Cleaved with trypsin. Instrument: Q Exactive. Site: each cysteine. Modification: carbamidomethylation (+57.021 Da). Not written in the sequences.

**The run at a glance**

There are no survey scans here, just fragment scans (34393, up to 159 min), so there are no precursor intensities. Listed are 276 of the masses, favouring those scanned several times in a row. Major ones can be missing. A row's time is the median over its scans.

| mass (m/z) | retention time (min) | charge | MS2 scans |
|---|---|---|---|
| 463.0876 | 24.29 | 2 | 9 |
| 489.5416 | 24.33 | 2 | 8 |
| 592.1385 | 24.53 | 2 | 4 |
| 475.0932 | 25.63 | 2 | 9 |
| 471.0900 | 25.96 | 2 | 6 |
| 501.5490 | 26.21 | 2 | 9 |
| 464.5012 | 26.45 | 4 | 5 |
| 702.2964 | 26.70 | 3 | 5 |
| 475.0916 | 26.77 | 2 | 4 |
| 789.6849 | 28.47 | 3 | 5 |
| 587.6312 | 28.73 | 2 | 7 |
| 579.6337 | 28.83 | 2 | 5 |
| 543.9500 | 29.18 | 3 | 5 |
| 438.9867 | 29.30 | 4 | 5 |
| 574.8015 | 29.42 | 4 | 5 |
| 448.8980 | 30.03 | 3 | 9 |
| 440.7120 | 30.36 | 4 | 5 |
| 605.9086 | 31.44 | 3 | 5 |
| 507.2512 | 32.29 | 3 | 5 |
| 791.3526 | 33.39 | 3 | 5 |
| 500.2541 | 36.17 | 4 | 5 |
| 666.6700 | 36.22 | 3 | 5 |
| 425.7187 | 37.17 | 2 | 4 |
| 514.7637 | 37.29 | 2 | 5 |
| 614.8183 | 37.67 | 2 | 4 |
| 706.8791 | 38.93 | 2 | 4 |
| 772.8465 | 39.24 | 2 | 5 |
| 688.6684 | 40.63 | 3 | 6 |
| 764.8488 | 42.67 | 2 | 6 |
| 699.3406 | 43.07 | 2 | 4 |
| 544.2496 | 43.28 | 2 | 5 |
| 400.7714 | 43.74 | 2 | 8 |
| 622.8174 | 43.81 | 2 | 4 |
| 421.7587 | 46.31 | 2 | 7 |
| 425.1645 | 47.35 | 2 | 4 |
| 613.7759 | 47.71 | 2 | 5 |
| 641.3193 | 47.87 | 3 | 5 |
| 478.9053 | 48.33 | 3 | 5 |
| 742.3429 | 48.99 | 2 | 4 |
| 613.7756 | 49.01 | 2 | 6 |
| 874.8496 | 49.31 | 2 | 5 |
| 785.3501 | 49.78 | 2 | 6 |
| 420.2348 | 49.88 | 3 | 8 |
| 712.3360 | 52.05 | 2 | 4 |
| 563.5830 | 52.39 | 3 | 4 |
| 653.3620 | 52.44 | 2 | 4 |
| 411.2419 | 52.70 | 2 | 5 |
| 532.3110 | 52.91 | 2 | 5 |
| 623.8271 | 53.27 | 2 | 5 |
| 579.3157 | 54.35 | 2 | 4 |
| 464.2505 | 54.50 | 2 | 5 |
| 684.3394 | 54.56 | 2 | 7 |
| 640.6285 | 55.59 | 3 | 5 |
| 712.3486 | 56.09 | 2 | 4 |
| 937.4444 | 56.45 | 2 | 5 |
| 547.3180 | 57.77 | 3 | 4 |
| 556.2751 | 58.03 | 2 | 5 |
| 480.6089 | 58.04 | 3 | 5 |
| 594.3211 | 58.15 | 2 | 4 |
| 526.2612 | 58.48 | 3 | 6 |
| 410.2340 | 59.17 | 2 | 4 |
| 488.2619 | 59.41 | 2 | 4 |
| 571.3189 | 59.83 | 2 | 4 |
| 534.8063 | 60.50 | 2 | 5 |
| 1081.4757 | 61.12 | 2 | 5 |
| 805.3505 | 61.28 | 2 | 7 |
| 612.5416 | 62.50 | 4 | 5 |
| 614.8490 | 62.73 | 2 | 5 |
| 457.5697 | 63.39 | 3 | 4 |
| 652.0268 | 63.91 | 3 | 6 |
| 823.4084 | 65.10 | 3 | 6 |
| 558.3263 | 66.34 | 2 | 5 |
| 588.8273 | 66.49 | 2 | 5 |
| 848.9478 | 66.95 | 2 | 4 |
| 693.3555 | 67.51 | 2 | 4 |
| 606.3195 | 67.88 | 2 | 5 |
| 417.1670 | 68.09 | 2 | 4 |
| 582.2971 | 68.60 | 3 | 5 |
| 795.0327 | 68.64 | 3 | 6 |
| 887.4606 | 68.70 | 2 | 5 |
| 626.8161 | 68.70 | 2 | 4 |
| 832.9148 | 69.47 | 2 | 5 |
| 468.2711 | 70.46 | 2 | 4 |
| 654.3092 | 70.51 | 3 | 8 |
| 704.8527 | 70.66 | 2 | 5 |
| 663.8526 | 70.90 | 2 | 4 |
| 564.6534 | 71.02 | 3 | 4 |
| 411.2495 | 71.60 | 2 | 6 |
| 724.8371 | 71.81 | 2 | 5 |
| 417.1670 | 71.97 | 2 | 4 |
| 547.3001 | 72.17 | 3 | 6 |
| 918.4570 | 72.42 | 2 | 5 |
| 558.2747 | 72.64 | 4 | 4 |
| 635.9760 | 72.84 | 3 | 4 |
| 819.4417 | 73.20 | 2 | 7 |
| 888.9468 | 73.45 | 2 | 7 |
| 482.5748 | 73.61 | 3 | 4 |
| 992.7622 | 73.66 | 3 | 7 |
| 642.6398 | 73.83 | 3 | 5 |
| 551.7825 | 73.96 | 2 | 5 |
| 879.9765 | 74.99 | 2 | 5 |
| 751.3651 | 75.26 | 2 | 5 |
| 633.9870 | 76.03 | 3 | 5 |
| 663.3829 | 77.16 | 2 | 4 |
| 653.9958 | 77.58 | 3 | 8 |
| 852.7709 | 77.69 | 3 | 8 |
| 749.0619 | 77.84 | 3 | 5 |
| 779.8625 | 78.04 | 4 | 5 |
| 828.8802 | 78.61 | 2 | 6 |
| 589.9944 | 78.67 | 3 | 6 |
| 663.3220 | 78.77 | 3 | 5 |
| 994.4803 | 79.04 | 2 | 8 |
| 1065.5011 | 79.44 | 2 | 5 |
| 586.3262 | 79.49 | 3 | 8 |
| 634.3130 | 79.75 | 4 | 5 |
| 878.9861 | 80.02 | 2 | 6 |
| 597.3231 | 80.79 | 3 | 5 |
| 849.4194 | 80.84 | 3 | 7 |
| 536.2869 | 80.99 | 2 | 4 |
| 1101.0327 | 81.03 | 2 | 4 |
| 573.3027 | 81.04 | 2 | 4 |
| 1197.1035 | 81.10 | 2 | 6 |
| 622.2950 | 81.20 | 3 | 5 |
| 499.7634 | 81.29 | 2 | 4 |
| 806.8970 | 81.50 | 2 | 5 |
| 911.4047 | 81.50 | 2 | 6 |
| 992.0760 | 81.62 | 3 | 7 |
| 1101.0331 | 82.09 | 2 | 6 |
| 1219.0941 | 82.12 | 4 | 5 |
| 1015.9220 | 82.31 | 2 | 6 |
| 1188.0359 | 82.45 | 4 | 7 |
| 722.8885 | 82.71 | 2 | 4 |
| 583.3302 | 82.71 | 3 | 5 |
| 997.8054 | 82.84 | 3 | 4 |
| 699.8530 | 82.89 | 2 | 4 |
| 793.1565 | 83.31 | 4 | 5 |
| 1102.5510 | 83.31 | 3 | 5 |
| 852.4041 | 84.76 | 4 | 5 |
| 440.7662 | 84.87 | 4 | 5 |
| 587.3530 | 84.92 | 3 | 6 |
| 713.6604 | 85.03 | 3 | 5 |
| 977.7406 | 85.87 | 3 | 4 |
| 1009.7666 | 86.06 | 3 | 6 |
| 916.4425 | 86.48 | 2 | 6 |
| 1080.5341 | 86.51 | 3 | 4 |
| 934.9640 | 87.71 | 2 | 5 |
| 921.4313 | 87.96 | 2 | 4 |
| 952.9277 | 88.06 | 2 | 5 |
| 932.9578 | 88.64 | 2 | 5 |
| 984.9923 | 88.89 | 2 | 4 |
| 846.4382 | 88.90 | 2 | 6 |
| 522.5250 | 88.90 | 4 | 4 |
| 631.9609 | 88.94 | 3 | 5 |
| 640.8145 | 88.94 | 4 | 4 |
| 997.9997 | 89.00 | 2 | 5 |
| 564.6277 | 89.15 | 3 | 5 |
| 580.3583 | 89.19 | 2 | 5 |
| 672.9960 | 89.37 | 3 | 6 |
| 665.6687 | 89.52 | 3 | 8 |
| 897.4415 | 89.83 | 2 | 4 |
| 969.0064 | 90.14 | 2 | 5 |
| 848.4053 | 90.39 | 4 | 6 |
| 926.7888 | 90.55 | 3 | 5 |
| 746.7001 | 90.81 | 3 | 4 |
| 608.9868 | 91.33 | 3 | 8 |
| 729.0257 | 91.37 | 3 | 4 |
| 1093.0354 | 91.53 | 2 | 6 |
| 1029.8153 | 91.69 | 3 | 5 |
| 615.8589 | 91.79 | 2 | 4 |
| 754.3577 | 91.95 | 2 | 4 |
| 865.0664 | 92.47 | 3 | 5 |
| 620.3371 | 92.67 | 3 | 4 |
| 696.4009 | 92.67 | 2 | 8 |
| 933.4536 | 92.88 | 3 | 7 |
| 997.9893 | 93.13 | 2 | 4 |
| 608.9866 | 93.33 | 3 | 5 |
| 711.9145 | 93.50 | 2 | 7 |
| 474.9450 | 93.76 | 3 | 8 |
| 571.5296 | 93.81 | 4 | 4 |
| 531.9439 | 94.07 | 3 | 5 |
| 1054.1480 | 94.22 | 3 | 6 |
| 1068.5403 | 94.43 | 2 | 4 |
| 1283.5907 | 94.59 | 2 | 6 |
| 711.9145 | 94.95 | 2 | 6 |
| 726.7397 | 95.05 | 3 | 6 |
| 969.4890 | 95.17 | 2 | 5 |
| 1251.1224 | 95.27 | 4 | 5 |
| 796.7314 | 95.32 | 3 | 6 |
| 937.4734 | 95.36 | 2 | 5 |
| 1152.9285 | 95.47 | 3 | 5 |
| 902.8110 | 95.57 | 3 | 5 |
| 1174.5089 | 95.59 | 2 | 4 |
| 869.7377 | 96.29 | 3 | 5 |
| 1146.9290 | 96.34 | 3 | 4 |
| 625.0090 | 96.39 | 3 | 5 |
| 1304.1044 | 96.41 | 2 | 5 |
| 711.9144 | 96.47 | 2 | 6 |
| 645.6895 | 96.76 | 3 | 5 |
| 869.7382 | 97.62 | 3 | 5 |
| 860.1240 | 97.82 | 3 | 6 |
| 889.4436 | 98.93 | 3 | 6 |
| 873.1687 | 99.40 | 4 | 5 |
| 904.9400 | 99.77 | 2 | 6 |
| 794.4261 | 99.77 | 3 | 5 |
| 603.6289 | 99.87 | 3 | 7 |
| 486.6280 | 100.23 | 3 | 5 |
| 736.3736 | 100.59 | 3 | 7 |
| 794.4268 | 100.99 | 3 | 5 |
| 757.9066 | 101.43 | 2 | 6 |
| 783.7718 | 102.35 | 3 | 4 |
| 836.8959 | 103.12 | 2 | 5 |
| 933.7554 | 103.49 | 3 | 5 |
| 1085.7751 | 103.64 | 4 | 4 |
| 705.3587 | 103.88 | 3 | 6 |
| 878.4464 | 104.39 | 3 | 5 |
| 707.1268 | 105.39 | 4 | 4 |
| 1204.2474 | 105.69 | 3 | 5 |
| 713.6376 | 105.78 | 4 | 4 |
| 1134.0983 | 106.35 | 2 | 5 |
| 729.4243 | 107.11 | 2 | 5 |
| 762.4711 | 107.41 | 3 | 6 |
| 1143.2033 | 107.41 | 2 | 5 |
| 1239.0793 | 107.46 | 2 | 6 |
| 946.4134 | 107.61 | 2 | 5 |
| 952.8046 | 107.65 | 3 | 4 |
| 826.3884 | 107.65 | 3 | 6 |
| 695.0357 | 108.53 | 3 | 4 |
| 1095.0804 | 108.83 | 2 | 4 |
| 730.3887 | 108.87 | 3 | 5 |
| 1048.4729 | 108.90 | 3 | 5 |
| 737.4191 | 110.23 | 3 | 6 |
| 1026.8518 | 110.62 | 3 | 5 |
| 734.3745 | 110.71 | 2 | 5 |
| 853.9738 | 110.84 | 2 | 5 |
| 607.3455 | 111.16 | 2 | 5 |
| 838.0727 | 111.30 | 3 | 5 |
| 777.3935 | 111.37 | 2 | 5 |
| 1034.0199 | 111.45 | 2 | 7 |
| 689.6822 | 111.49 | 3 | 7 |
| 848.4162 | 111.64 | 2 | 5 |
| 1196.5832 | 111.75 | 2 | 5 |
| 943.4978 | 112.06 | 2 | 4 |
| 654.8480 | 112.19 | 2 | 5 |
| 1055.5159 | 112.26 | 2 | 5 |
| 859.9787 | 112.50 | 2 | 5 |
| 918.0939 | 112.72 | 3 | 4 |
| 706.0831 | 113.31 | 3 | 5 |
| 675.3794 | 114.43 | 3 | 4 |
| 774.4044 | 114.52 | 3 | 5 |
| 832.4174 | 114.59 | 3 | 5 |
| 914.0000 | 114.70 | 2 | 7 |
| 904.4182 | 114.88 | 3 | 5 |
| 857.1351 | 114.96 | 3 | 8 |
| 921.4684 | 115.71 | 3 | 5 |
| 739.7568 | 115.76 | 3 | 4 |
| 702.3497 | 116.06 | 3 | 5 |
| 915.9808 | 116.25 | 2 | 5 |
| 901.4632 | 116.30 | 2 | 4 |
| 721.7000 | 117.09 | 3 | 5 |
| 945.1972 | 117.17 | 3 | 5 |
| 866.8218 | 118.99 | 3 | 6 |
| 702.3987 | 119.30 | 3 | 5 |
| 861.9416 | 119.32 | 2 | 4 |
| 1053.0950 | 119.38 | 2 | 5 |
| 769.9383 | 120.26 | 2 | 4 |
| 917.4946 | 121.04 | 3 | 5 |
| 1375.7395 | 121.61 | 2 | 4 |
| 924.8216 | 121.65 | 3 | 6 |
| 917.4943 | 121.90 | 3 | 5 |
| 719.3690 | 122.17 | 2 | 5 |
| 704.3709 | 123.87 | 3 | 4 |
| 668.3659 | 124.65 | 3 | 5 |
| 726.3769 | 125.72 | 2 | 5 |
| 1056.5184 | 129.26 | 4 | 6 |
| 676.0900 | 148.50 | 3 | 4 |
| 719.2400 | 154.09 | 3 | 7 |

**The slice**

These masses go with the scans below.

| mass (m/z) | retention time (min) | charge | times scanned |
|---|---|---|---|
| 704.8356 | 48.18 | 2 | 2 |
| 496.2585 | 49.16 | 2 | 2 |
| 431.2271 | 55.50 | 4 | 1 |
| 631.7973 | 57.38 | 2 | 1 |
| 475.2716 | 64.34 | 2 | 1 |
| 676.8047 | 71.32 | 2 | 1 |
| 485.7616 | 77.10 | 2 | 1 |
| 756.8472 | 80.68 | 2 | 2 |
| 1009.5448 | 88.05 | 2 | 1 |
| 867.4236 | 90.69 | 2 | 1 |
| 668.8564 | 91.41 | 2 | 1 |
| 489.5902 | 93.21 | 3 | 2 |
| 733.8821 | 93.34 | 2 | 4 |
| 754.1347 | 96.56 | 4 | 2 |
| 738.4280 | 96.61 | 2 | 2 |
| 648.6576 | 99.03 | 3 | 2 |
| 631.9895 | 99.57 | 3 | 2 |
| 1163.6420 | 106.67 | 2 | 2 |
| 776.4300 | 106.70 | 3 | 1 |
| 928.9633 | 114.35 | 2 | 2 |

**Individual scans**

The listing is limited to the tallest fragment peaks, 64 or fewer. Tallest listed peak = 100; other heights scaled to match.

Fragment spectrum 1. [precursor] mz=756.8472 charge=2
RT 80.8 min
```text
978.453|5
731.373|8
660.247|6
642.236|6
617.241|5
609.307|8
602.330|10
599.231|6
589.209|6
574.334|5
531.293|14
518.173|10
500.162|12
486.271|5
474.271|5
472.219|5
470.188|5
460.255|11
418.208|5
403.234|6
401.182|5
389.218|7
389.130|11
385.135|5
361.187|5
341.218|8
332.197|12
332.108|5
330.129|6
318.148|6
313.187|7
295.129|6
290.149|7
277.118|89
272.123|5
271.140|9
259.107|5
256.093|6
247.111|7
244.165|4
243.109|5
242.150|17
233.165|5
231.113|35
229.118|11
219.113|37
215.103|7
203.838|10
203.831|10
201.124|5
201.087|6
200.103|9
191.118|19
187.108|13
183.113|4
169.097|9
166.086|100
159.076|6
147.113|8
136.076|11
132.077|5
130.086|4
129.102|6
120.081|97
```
Fragment matches:
166.09 y1
120.08 immonium F
277.12 y2-H2O
219.11 b2
191.12 a2
242.15 int. IQ
531.29 b5
187.11 int. DV-CO
332.20 b3
229.12 int. VE
389.13 int. GTDD
460.26 b4
602.33 b6
200.10 int. QA
271.14 int. QAA
731.37 b7
215.10 int. DV
313.19 int. IQA
389.22 int. FIQ
201.09 int. AE
295.13 y2
330.13 int. DDV
159.08 int. GT
272.12 int. AAE
201.12 int. VE-CO
332.11 int. TDD
574.33 a6
Match: AFIQAAEGTDDVEF [99%]

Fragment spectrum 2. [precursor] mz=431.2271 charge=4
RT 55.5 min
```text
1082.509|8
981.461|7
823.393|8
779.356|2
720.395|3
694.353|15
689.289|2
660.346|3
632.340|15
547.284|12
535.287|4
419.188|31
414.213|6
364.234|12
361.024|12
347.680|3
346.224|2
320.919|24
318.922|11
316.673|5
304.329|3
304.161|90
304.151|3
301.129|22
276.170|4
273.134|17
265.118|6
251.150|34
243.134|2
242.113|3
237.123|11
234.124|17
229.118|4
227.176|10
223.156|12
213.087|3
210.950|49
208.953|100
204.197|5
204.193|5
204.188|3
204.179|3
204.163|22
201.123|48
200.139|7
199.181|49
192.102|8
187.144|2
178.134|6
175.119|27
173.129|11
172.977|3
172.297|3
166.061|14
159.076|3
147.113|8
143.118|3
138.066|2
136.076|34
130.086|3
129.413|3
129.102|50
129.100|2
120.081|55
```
Fragment matches:
304.16 y2
120.08 immonium F
199.18 a2
136.08 immonium Y
419.19 y3
175.12 y1
694.35 y5
364.23 int. LLH
547.28 y4
227.18 b2
823.39 y6
1082.51 y9
981.46 y8
414.21 int. LHY
347.68 y5++
Match: LLLHYTGTEFKDER [99%]

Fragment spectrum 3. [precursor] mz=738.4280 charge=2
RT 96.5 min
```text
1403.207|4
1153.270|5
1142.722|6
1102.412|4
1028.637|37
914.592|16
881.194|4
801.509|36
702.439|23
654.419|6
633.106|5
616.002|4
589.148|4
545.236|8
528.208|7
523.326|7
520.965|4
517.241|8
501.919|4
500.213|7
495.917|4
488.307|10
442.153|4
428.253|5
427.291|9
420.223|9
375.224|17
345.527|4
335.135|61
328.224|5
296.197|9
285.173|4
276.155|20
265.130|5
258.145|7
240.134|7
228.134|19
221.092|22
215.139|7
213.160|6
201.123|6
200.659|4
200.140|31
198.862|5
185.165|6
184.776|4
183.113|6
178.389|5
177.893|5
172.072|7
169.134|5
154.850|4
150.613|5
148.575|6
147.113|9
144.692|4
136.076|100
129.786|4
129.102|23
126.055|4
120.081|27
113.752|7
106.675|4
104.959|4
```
Fragment matches:
136.08 immonium Y
335.14 b3
1028.64 y9
801.51 y7
200.14 int. NI-CO
702.44 y6
129.10 y1-H2O
221.09 b2
276.16 y2
228.13 int. NI
375.22 y3
914.59 y8
488.31 y4
147.11 y1
427.29 int. IVTL
545.24 b5-NH3
258.15 y2-H2O
172.07 int. GN
215.14 int. TL
201.12 int. VT
185.17 int. IV-CO
213.16 int. IV
183.11 int. VT-H2O
328.22 int. TLL
428.25 int. NIVT
Match: YGNINIVTLLVEK [99%]

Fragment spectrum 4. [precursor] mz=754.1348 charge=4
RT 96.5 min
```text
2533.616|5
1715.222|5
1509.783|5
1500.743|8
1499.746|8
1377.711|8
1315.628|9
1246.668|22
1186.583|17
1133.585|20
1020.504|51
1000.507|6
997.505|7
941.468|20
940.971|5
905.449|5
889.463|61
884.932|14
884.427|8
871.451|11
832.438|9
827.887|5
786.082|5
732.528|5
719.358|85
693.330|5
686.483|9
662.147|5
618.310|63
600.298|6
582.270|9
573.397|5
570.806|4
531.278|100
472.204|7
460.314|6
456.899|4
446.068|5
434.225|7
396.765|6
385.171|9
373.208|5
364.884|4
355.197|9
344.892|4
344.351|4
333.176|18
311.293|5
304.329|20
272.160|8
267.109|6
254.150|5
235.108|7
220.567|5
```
Fragment matches:
531.28 y5
719.36 y7
618.31 y6
889.46 y9
1020.50 y10
1246.67 y12
1133.59 y11
333.18 y3
1186.58 b11
884.93 b16++ 13C
871.45 y9-H2O
832.44 y8
385.17 int. PTGE
355.20 b4-H2O
1500.74 b14 13C
884.43 b16++
1377.71 y13
1499.75 b14
272.16 b3
997.51 b18++
434.23 y4
1000.51 b10
267.11 int. EH
600.30 y6-H2O
940.97 b17++
373.21 b4
254.15 b3-H2O
Match: IASTIGRDEGWLAEHMLIMGLTSPTGEK [99%]

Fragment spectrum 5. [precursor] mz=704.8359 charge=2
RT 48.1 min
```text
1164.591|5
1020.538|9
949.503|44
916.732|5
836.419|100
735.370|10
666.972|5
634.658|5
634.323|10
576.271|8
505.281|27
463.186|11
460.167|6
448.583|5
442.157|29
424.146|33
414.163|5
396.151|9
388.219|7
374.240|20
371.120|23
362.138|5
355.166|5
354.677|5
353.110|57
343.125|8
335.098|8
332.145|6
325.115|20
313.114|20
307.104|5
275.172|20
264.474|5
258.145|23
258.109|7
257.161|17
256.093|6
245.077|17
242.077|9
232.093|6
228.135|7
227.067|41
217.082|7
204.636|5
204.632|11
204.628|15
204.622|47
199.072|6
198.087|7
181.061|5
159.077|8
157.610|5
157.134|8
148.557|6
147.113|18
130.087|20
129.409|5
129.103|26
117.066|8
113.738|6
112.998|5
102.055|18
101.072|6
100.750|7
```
Fragment matches:
836.42 y7
949.50 y8
227.07 b2-H2O
442.16 b5-H2O
505.28 y4
129.10 y1-H2O
371.12 b4-H2O
258.15 y2-NH3
130.09 y1-NH3
275.17 y2
374.24 y3
147.11 y1
102.06 a1
257.16 y2-H2O
245.08 b2
463.19 int. TTEM
634.32 y5
735.37 y6
1020.54 y9
159.08 int. SA
228.14 int. VQ
217.08 a2
101.07 immonium Q
332.15 int. TTE
460.17 b5
1164.59 y11
362.14 int. TEM
Match: EDGSAITTEMVQK [99%]

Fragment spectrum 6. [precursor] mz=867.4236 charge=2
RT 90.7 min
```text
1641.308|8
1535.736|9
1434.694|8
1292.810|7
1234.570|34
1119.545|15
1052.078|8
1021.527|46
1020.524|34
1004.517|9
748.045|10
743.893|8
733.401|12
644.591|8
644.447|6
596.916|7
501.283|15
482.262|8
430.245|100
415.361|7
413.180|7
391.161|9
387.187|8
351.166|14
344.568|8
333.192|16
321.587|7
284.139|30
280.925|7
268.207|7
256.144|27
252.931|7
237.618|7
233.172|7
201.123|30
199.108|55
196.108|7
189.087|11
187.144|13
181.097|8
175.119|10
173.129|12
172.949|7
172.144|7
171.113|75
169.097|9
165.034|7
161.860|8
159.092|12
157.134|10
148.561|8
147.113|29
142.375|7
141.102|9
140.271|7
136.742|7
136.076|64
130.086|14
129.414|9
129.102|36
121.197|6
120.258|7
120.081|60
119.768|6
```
Fragment matches:
430.25 y3
171.11 a2
120.08 immonium F
199.11 b2
129.10 y1-H2O
1234.57 y10
284.14 int. PW
201.12 int. SL
147.11 y1
256.14 int. PW-CO
333.19 y2
501.28 y4
1119.55 y9
130.09 y1-NH3
159.09 immonium W
173.13 int. SL-CO
189.09 int. TS
141.10 int. AP-CO
1535.74 y13
391.16 int. ENF
1004.52 y8
169.10 int. AP
1434.69 y12
387.19 b4
482.26 b5-H2O
181.10 b2-H2O
Match: TPTSLDDIENFAPWK [99%]

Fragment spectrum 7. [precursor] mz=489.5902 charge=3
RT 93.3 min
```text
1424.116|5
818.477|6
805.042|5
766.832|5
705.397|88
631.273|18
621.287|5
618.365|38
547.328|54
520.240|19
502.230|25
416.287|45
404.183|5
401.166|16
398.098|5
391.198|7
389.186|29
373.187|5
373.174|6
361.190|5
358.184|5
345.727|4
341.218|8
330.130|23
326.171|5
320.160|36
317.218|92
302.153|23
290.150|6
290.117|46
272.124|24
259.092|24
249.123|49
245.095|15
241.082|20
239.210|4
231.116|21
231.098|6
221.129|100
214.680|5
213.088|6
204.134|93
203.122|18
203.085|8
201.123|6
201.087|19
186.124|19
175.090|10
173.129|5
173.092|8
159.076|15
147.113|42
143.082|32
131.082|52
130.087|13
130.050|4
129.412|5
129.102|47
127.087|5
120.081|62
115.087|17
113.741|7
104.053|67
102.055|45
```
Fragment matches:
221.13 a2
204.13 y2
317.22 y3
705.40 y7
104.05 immonium M
120.08 immonium F
547.33 y5
131.08 int. SA-CO
249.12 b2
129.10 y1-H2O
290.12 int. SAM
416.29 y4
102.06 immonium E
147.11 y1
618.37 y6
320.16 b3
143.08 int. AA
389.19 int. SAMV
502.23 b5-H2O
259.09 int. EE
272.12 int. AAE
302.15 b3-H2O
330.13 int. AEE
231.12 b2-H2O
241.08 int. EE-H2O
520.24 b5
201.09 int. AE
186.12 y2-H2O
631.27 b6-H2O
115.09 int. AA-CO
401.17 int. AAEE
159.08 int. SA
130.09 y1-NH3
175.09 int. AM-CO
173.09 int. AE-CO
203.09 int. AM
391.20 b4
290.15 int. FAA
231.10 int. EE-CO
818.48 y8
201.12 int. IS
373.19 b4-H2O
173.13 int. IS-CO
Match: TFAAEEISAMVLGK [99%]

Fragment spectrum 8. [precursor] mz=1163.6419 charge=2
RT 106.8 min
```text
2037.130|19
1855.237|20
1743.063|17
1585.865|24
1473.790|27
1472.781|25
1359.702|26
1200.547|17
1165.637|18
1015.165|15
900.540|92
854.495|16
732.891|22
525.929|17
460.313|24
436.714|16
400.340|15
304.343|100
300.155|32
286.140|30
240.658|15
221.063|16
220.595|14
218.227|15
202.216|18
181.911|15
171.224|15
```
Fragment matches:
900.54 y8
300.16 b3
286.14 int. ADV
1473.79 y13 13C
1359.70 y12
1472.78 y13
1585.87 y14
460.31 y4
1165.64 b11-NH3
854.50 b8
Match: IADVLTQLLQSEDPTELTIVK [90%]

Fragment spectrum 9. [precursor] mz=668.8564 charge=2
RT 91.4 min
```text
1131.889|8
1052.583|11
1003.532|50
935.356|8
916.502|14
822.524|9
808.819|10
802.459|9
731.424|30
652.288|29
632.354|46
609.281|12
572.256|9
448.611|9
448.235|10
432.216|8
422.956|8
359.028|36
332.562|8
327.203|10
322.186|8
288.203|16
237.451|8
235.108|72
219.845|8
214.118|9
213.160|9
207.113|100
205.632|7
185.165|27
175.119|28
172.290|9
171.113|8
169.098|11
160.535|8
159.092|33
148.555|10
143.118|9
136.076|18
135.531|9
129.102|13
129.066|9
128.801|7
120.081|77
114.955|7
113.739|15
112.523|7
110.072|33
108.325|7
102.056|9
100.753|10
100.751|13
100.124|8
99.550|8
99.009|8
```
Fragment matches:
207.11 a2
120.08 immonium F
235.11 b2
1003.53 y10
632.35 y6
731.42 y7
175.12 y1
916.50 y9
448.24 y4
802.46 y8
143.12 int. AV-CO
171.11 int. AV
Match: SFVSNAVALAMAR [99%]

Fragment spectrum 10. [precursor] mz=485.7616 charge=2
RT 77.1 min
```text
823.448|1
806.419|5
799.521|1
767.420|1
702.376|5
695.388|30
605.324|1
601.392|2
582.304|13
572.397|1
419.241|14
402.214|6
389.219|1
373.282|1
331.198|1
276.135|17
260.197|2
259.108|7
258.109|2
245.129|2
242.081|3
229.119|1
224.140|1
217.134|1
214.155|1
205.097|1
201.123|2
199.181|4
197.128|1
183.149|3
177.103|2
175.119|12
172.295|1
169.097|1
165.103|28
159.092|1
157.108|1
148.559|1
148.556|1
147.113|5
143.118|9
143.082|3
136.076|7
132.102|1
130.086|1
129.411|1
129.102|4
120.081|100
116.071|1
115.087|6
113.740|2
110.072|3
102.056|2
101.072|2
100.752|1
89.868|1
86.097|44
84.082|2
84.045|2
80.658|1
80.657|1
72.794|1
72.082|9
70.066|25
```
Fragment matches:
120.08 immonium F
86.10 immonium L/I
695.39 y5
70.07 immonium P
276.14 b2
419.24 y3
582.30 y4
175.12 y1
136.08 immonium Y
259.11 b2-NH3
402.21 y3-NH3
806.42 y6-NH3
101.07 immonium Q
245.13 int. PF
84.05 immonium Q-NH3
389.22 b3
823.45 y6
157.11 y1-H2O
217.13 int. PF-CO
Match: FQLYPFR [98%]

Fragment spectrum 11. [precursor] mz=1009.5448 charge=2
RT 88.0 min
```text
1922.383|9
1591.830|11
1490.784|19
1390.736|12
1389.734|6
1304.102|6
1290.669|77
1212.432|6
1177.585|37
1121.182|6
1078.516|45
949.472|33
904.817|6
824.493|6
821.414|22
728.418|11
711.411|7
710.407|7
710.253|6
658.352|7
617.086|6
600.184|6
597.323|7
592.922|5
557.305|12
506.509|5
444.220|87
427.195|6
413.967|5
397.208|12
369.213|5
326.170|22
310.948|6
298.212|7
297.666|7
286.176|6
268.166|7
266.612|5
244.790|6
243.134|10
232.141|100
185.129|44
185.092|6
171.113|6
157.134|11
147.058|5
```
Fragment matches:
232.14 y2
444.22 y4
1290.67 y11
1078.52 y9
185.13 b2
1177.59 y10
949.47 y8
326.17 int. LPD
821.41 y7
1490.78 y13
557.31 y5
1591.83 y14
157.13 a2
728.42 b7
243.13 int. LE
298.21 b3
710.41 b7-H2O
658.35 y6
1389.73 y12
427.20 y4-NH3
Match: LALETTVLVEQYTLPDGR [99%]

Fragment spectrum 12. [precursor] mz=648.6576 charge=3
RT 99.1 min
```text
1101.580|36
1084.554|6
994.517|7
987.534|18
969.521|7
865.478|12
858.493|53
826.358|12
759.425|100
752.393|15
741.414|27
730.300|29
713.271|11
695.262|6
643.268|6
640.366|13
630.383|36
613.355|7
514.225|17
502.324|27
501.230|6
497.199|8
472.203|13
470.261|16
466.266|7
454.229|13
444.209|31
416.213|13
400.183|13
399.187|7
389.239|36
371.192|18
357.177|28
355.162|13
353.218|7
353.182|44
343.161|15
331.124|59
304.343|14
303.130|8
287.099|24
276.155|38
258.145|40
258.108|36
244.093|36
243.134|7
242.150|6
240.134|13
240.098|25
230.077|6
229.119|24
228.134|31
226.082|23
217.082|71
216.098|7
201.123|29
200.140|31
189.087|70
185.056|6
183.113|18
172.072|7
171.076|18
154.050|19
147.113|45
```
Fragment matches:
759.43 y6
217.08 b2
189.09 a2
331.12 b3
858.49 y7
147.11 y1
353.18 int. EQL-H2O
258.15 y2-H2O
276.16 y2
630.38 y5
258.11 int. EQ
389.24 y3
1101.58 y9
244.09 int. EN
228.13 int. NL
444.21 b4
200.14 int. NL-CO
730.30 b7
201.12 int. DL-CO
357.18 int. ENL
502.32 y4
741.41 y6-H2O
240.10 int. EQ-H2O
287.10 int. GND
229.12 int. DL
226.08 int. EN-H2O
371.19 int. EQL
987.53 y8
470.26 int. VEQL
343.16 int. NDL
400.18 int. LGND
472.20 int. DLNE
416.21 a4
826.36 b8-NH3
713.27 b7-NH3
303.13 a3
216.10 int. EN-CO
613.36 y5-NH3
243.13 int. LE
969.52 y8-H2O
172.07 int. GN
1084.55 y9-NH3
501.23 b5
230.08 int. ND
242.15 int. QL
Match: SENLGNDLNEVEQLLEK [99%]

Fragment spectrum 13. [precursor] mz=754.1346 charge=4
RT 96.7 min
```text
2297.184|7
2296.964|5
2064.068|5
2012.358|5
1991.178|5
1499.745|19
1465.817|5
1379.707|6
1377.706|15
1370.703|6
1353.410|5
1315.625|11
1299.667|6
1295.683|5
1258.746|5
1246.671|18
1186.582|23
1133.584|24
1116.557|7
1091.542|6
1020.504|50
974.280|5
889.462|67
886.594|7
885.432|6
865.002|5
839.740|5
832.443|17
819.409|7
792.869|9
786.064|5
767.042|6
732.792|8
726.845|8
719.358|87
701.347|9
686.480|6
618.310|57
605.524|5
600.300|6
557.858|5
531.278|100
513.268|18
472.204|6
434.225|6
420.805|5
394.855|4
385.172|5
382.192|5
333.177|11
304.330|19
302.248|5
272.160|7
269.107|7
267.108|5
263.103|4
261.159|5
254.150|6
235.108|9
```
Same precursor as scan 4 and at about the same time. The peaks in common include scan 4's y6, y7, y8, y9, y10, y11, y12 and y13.
Fragment matches:
531.28 y5
719.36 y7
889.46 y9
618.31 y6
1020.50 y10
1133.58 y11
1186.58 b11
1499.75 b14
1246.67 y12
513.27 y5-H2O
832.44 y8
1377.71 y13
333.18 y3
701.35 y7-H2O
269.11 int. HM
272.16 b3
1116.56 y11-NH3
254.15 b3-H2O
1091.54 b20++
600.30 y6-H2O
1370.70 b13
1299.67 b12
434.23 y4
267.11 int. EH
382.19 int. HML
385.17 int. PTGE
Match: IASTIGRDEGWLAEHMLIMGLTSPTGEK [99%]

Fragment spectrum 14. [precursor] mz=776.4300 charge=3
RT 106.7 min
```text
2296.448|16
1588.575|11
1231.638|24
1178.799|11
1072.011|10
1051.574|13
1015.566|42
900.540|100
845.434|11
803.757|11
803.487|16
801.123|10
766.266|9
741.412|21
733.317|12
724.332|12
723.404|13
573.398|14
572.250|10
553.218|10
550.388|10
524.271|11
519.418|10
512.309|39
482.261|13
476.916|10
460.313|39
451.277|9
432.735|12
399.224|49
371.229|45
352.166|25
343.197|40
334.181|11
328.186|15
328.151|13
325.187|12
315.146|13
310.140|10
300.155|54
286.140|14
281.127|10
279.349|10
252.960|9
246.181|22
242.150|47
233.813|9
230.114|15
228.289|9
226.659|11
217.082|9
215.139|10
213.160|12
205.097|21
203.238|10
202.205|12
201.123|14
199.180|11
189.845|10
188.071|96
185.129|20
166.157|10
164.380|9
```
Fragment matches:
900.54 y8
300.16 b3
399.22 b4
371.23 a4
1015.57 y9
343.20 int. LTQ
460.31 y4
512.31 b5
1231.64 y11
246.18 y2
741.41 b7
185.13 b2
803.49 y7
328.19 int. DVL
573.40 y5
286.14 int. ADV
328.15 int. PTE
723.40 b7-H2O
325.19 int. LTQ-H2O
310.14 int. PTE-H2O
Match: IADVLTQLLQSEDPTELTIVK with an M+1 precursor [98%]

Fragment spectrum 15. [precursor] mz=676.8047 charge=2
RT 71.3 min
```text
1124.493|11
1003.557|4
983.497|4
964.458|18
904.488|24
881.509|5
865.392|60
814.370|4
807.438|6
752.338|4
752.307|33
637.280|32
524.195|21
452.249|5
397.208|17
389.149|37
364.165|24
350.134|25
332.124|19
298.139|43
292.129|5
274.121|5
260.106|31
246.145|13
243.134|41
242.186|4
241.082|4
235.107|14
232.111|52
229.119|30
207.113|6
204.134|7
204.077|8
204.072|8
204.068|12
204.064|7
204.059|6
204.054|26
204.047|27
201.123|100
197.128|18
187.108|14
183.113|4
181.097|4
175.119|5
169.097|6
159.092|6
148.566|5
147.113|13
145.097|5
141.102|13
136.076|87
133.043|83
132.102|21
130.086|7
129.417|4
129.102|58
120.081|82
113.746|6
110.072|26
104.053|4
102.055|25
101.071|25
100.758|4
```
Fragment matches:
201.12 a2
133.04 immonium C(cam)
865.39 y7
129.10 y1-H2O
389.15 b3
752.31 y6
637.28 y5
229.12 b2
364.17 y3
524.20 y4
964.46 y8
187.11 y2-NH3
147.11 y1
1124.49 y9
204.13 y2
130.09 y1-NH3
Match: DICVLDLCCGK [99%]

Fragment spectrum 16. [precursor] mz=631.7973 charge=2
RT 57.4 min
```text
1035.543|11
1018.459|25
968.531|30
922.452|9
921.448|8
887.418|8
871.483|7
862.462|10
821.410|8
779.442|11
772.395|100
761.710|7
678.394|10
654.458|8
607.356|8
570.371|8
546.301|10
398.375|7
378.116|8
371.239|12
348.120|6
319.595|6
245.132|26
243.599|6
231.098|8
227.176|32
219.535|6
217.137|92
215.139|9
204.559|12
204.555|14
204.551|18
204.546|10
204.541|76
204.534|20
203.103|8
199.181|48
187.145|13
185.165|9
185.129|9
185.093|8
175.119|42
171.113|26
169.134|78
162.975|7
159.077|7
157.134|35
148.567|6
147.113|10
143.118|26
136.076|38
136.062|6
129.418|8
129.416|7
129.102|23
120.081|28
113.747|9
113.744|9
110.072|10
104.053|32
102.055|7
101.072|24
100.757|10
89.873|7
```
Fragment matches:
772.40 y7
217.14 a2
175.12 y1
104.05 immonium M
245.13 b2
1018.46 y9
546.30 y5
378.12 int. MMD
887.42 y8
102.06 immonium E
Match: LMMDPESGLNR [99%]

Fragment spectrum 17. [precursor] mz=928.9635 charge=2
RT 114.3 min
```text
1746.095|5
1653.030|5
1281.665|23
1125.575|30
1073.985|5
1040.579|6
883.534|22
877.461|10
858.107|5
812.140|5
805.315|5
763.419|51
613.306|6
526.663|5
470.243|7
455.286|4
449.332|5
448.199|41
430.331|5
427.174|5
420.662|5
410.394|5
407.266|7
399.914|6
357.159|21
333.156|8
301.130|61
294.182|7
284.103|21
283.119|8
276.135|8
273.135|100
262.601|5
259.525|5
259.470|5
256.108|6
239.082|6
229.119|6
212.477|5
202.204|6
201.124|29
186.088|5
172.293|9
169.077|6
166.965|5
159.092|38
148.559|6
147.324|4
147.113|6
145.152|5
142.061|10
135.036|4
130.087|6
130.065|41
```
Fragment matches:
273.14 a2
301.13 b2
763.42 y6
448.20 b3
159.09 immonium W
1125.58 y9
201.12 int. VT
1281.67 y11
357.16 int. PMQ
284.10 b2-NH3
877.46 y7
333.16 int. FQG
276.14 int. FQ
283.12 b2-H2O
407.27 y3
294.18 y2
470.24 int. PMQL
147.11 y1
130.09 y1-NH3
186.09 int. QG
Match: NWFQGVTFNPMQLFK [99%]

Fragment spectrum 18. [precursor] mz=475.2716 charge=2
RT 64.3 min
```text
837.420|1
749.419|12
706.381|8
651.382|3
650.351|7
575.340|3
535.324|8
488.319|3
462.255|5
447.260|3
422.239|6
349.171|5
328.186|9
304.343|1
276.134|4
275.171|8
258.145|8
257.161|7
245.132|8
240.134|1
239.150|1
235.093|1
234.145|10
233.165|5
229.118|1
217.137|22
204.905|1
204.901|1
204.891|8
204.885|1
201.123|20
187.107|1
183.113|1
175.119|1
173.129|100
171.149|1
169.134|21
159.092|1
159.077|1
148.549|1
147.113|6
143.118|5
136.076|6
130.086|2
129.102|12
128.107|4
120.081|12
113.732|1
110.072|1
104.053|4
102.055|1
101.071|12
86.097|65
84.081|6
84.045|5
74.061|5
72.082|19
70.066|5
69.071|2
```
Fragment matches:
173.13 a2
86.10 immonium L/I
201.12 b2
72.08 immonium V
129.10 y1-H2O
749.42 y6
120.08 immonium F
101.07 immonium Q
328.19 int. VDL
275.17 y2
535.32 y4
258.15 y2-NH3
257.16 y2-H2O
650.35 y5
422.24 y3
84.08 immonium K-NH3
147.11 y1
74.06 a1
84.05 immonium Q-NH3
276.13 int. FQ
130.09 y1-NH3
229.12 int. DL
183.11 b2-H2O
Match: TVVDLFQK [98%]
Apparently also in the isolation window: IMMILDSK [z=2] - y2 234.15, b2 245.13, y3 349.17, y4 462.26, y5 575.34, y6 706.38, y7 837.42

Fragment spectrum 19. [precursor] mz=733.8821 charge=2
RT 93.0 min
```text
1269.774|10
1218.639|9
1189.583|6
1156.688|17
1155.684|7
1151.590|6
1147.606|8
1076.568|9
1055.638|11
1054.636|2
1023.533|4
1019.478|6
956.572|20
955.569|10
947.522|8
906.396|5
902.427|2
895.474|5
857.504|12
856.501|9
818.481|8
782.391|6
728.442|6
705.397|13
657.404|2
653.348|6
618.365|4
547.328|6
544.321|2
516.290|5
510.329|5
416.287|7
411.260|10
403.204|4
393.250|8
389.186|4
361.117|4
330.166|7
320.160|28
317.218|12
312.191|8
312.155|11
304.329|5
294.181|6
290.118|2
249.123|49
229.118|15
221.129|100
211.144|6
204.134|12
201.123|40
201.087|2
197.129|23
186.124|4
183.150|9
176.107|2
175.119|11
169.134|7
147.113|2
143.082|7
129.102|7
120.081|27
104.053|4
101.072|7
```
Same neutral mass as scan 7, in a different charge state and at about the same time. The peaks in common include scan 7's y1, y2, y3, y4, y5, y6, y7 and y8.
Fragment matches:
221.13 a2
249.12 b2
201.12 int. IS
320.16 b3
120.08 immonium F
705.40 y7
204.13 y2
317.22 y3
312.16 int. EIS-H2O
1218.64 y12
1076.57 y10
818.48 y8
1147.61 y11
947.52 y9
330.17 int. EIS
129.10 y1-H2O
416.29 y4
143.08 int. AA
547.33 y5
618.37 y6
186.12 y2-H2O
403.20 int. ISAM
104.05 immonium M
389.19 int. SAMV
201.09 int. AE
147.11 y1
902.43 b9-H2O
290.12 int. SAM
Match: TFAAEEISAMVLGK [99%]

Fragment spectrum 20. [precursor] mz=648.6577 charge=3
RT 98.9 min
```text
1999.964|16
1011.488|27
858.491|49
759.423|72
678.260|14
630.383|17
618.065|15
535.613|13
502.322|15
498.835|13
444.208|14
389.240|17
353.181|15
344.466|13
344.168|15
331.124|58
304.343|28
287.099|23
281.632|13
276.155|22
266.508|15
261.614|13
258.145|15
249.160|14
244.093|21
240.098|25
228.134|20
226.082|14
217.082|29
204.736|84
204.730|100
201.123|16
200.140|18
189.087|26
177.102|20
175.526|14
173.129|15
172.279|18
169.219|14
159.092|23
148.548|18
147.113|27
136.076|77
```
The same precursor as scan 12 and at about the same time. The peaks in common include that scan's b4, y1, y2, y3, y4, y5, y6 and y7.
Fragment matches:
759.42 y6
331.12 b3
858.49 y7
217.08 b2
147.11 y1
189.09 a2
287.10 int. GND
276.16 y2
630.38 y5
389.24 y3
258.15 y2-H2O
502.32 y4
444.21 b4
Match: SENLGNDLNEVEQLLEK [99%]

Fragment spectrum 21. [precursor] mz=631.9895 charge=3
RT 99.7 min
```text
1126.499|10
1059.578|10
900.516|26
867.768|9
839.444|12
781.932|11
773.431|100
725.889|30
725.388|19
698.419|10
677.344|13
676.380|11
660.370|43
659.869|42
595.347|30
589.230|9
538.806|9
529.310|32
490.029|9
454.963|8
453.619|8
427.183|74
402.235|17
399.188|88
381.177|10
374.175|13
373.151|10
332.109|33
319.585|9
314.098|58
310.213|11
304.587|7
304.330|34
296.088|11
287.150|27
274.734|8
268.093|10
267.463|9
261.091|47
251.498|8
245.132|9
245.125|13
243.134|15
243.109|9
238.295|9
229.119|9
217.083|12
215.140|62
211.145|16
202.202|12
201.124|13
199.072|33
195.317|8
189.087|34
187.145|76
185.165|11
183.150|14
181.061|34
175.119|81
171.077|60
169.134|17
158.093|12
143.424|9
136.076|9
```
Fragment matches:
773.43 y7
175.12 y1
427.18 b4-H2O
215.14 int. EL-CO
314.10 b3-H2O
261.09 int. ME
660.37 y11++ 13C
659.87 y11++
189.09 a2
199.07 b2-H2O
332.11 b3
529.31 y5
595.35 y10++
725.89 y12++ 13C
725.39 y12++
211.15 int. PI
243.13 int. EL
183.15 int. PI-CO
201.12 int. IS
245.13 y2-NH3
374.18 int. LME
158.09 y1-NH3
839.44 y14++
217.08 b2
676.38 y6
781.93 y13++
1059.58 y9-NH3
245.13 int. LM
538.81 y9++
229.12 int. DL
Match: ESDLMELFRPFGPISR [99%]

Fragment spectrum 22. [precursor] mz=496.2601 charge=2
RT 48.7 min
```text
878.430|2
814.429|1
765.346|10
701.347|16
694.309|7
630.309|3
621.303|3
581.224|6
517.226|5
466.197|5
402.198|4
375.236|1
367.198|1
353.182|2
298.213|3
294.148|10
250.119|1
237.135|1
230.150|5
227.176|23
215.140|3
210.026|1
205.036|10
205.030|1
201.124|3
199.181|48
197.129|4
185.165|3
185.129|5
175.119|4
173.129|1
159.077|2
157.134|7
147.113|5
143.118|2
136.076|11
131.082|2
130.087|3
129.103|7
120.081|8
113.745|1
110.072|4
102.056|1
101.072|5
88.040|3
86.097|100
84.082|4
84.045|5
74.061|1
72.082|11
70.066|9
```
Fragment matches:
86.10 immonium L/I
199.18 a2
227.18 b2
701.35 y7-CH4SO
294.15 y2
765.35 y7
157.13 int. LA-CO
129.10 y1-H2O
694.31 y6
581.22 y5
517.23 y5-CH4SO
185.13 int. LA
230.15 y2-CH4SO
466.20 y4
147.11 y1
84.08 immonium K-NH3
402.20 y4-CH4SO
298.21 b3
130.09 y1-NH3
630.31 y6-CH4SO
88.04 immonium D
878.43 y8
814.43 y8-CH4SO
Match: LLALDGDM[+15.9949]K [99%]

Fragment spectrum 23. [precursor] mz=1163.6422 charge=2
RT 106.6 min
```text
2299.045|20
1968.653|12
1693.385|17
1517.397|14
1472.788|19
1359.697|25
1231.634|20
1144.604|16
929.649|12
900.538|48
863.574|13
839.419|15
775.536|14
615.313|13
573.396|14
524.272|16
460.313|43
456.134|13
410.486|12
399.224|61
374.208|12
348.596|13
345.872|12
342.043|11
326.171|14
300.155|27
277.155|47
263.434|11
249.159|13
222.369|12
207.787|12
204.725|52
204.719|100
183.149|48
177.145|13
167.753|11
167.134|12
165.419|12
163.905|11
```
Same precursor as scan 8 and at about the same time. The peaks in common include scan 8's b3, y4, y8, y12 and y13.
Fragment matches:
399.22 b4
900.54 y8
460.31 y4
300.16 b3
1359.70 y12
1231.63 y11
1472.79 y13
1144.60 y10
573.40 y5
Match: IADVLTQLLQSEDPTELTIVK [90%]

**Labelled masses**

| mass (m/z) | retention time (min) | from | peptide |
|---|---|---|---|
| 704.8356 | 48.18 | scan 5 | EDGSAITTEMVQK |
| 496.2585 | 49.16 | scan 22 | LLALDGDM[+15.9949]K |
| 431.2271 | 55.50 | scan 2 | LLLHYTGTEFKDER |
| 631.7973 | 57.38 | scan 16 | LMMDPESGLNR |
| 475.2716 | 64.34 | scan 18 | TVVDLFQK |
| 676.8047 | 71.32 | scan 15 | DICVLDLCCGK |
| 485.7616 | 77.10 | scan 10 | FQLYPFR |
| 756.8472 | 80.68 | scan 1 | AFIQAAEGTDDVEF |
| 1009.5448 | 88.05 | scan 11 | LALETTVLVEQYTLPDGR |
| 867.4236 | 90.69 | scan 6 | TPTSLDDIENFAPWK |
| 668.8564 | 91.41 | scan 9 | SFVSNAVALAMAR |
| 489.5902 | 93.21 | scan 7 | TFAAEEISAMVLGK |
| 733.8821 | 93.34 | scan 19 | TFAAEEISAMVLGK |
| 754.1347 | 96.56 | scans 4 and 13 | IASTIGRDEGWLAEHMLIMGLTSPTGEK |
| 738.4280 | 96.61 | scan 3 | YGNINIVTLLVEK |
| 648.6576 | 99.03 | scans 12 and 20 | SENLGNDLNEVEQLLEK |
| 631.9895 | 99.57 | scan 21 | ESDLMELFRPFGPISR |
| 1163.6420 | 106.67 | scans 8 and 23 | IADVLTQLLQSEDPTELTIVK |
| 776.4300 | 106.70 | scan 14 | IADVLTQLLQSEDPTELTIVK with an M+1 precursor |
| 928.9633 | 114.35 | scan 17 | NWFQGVTFNPMQLFK |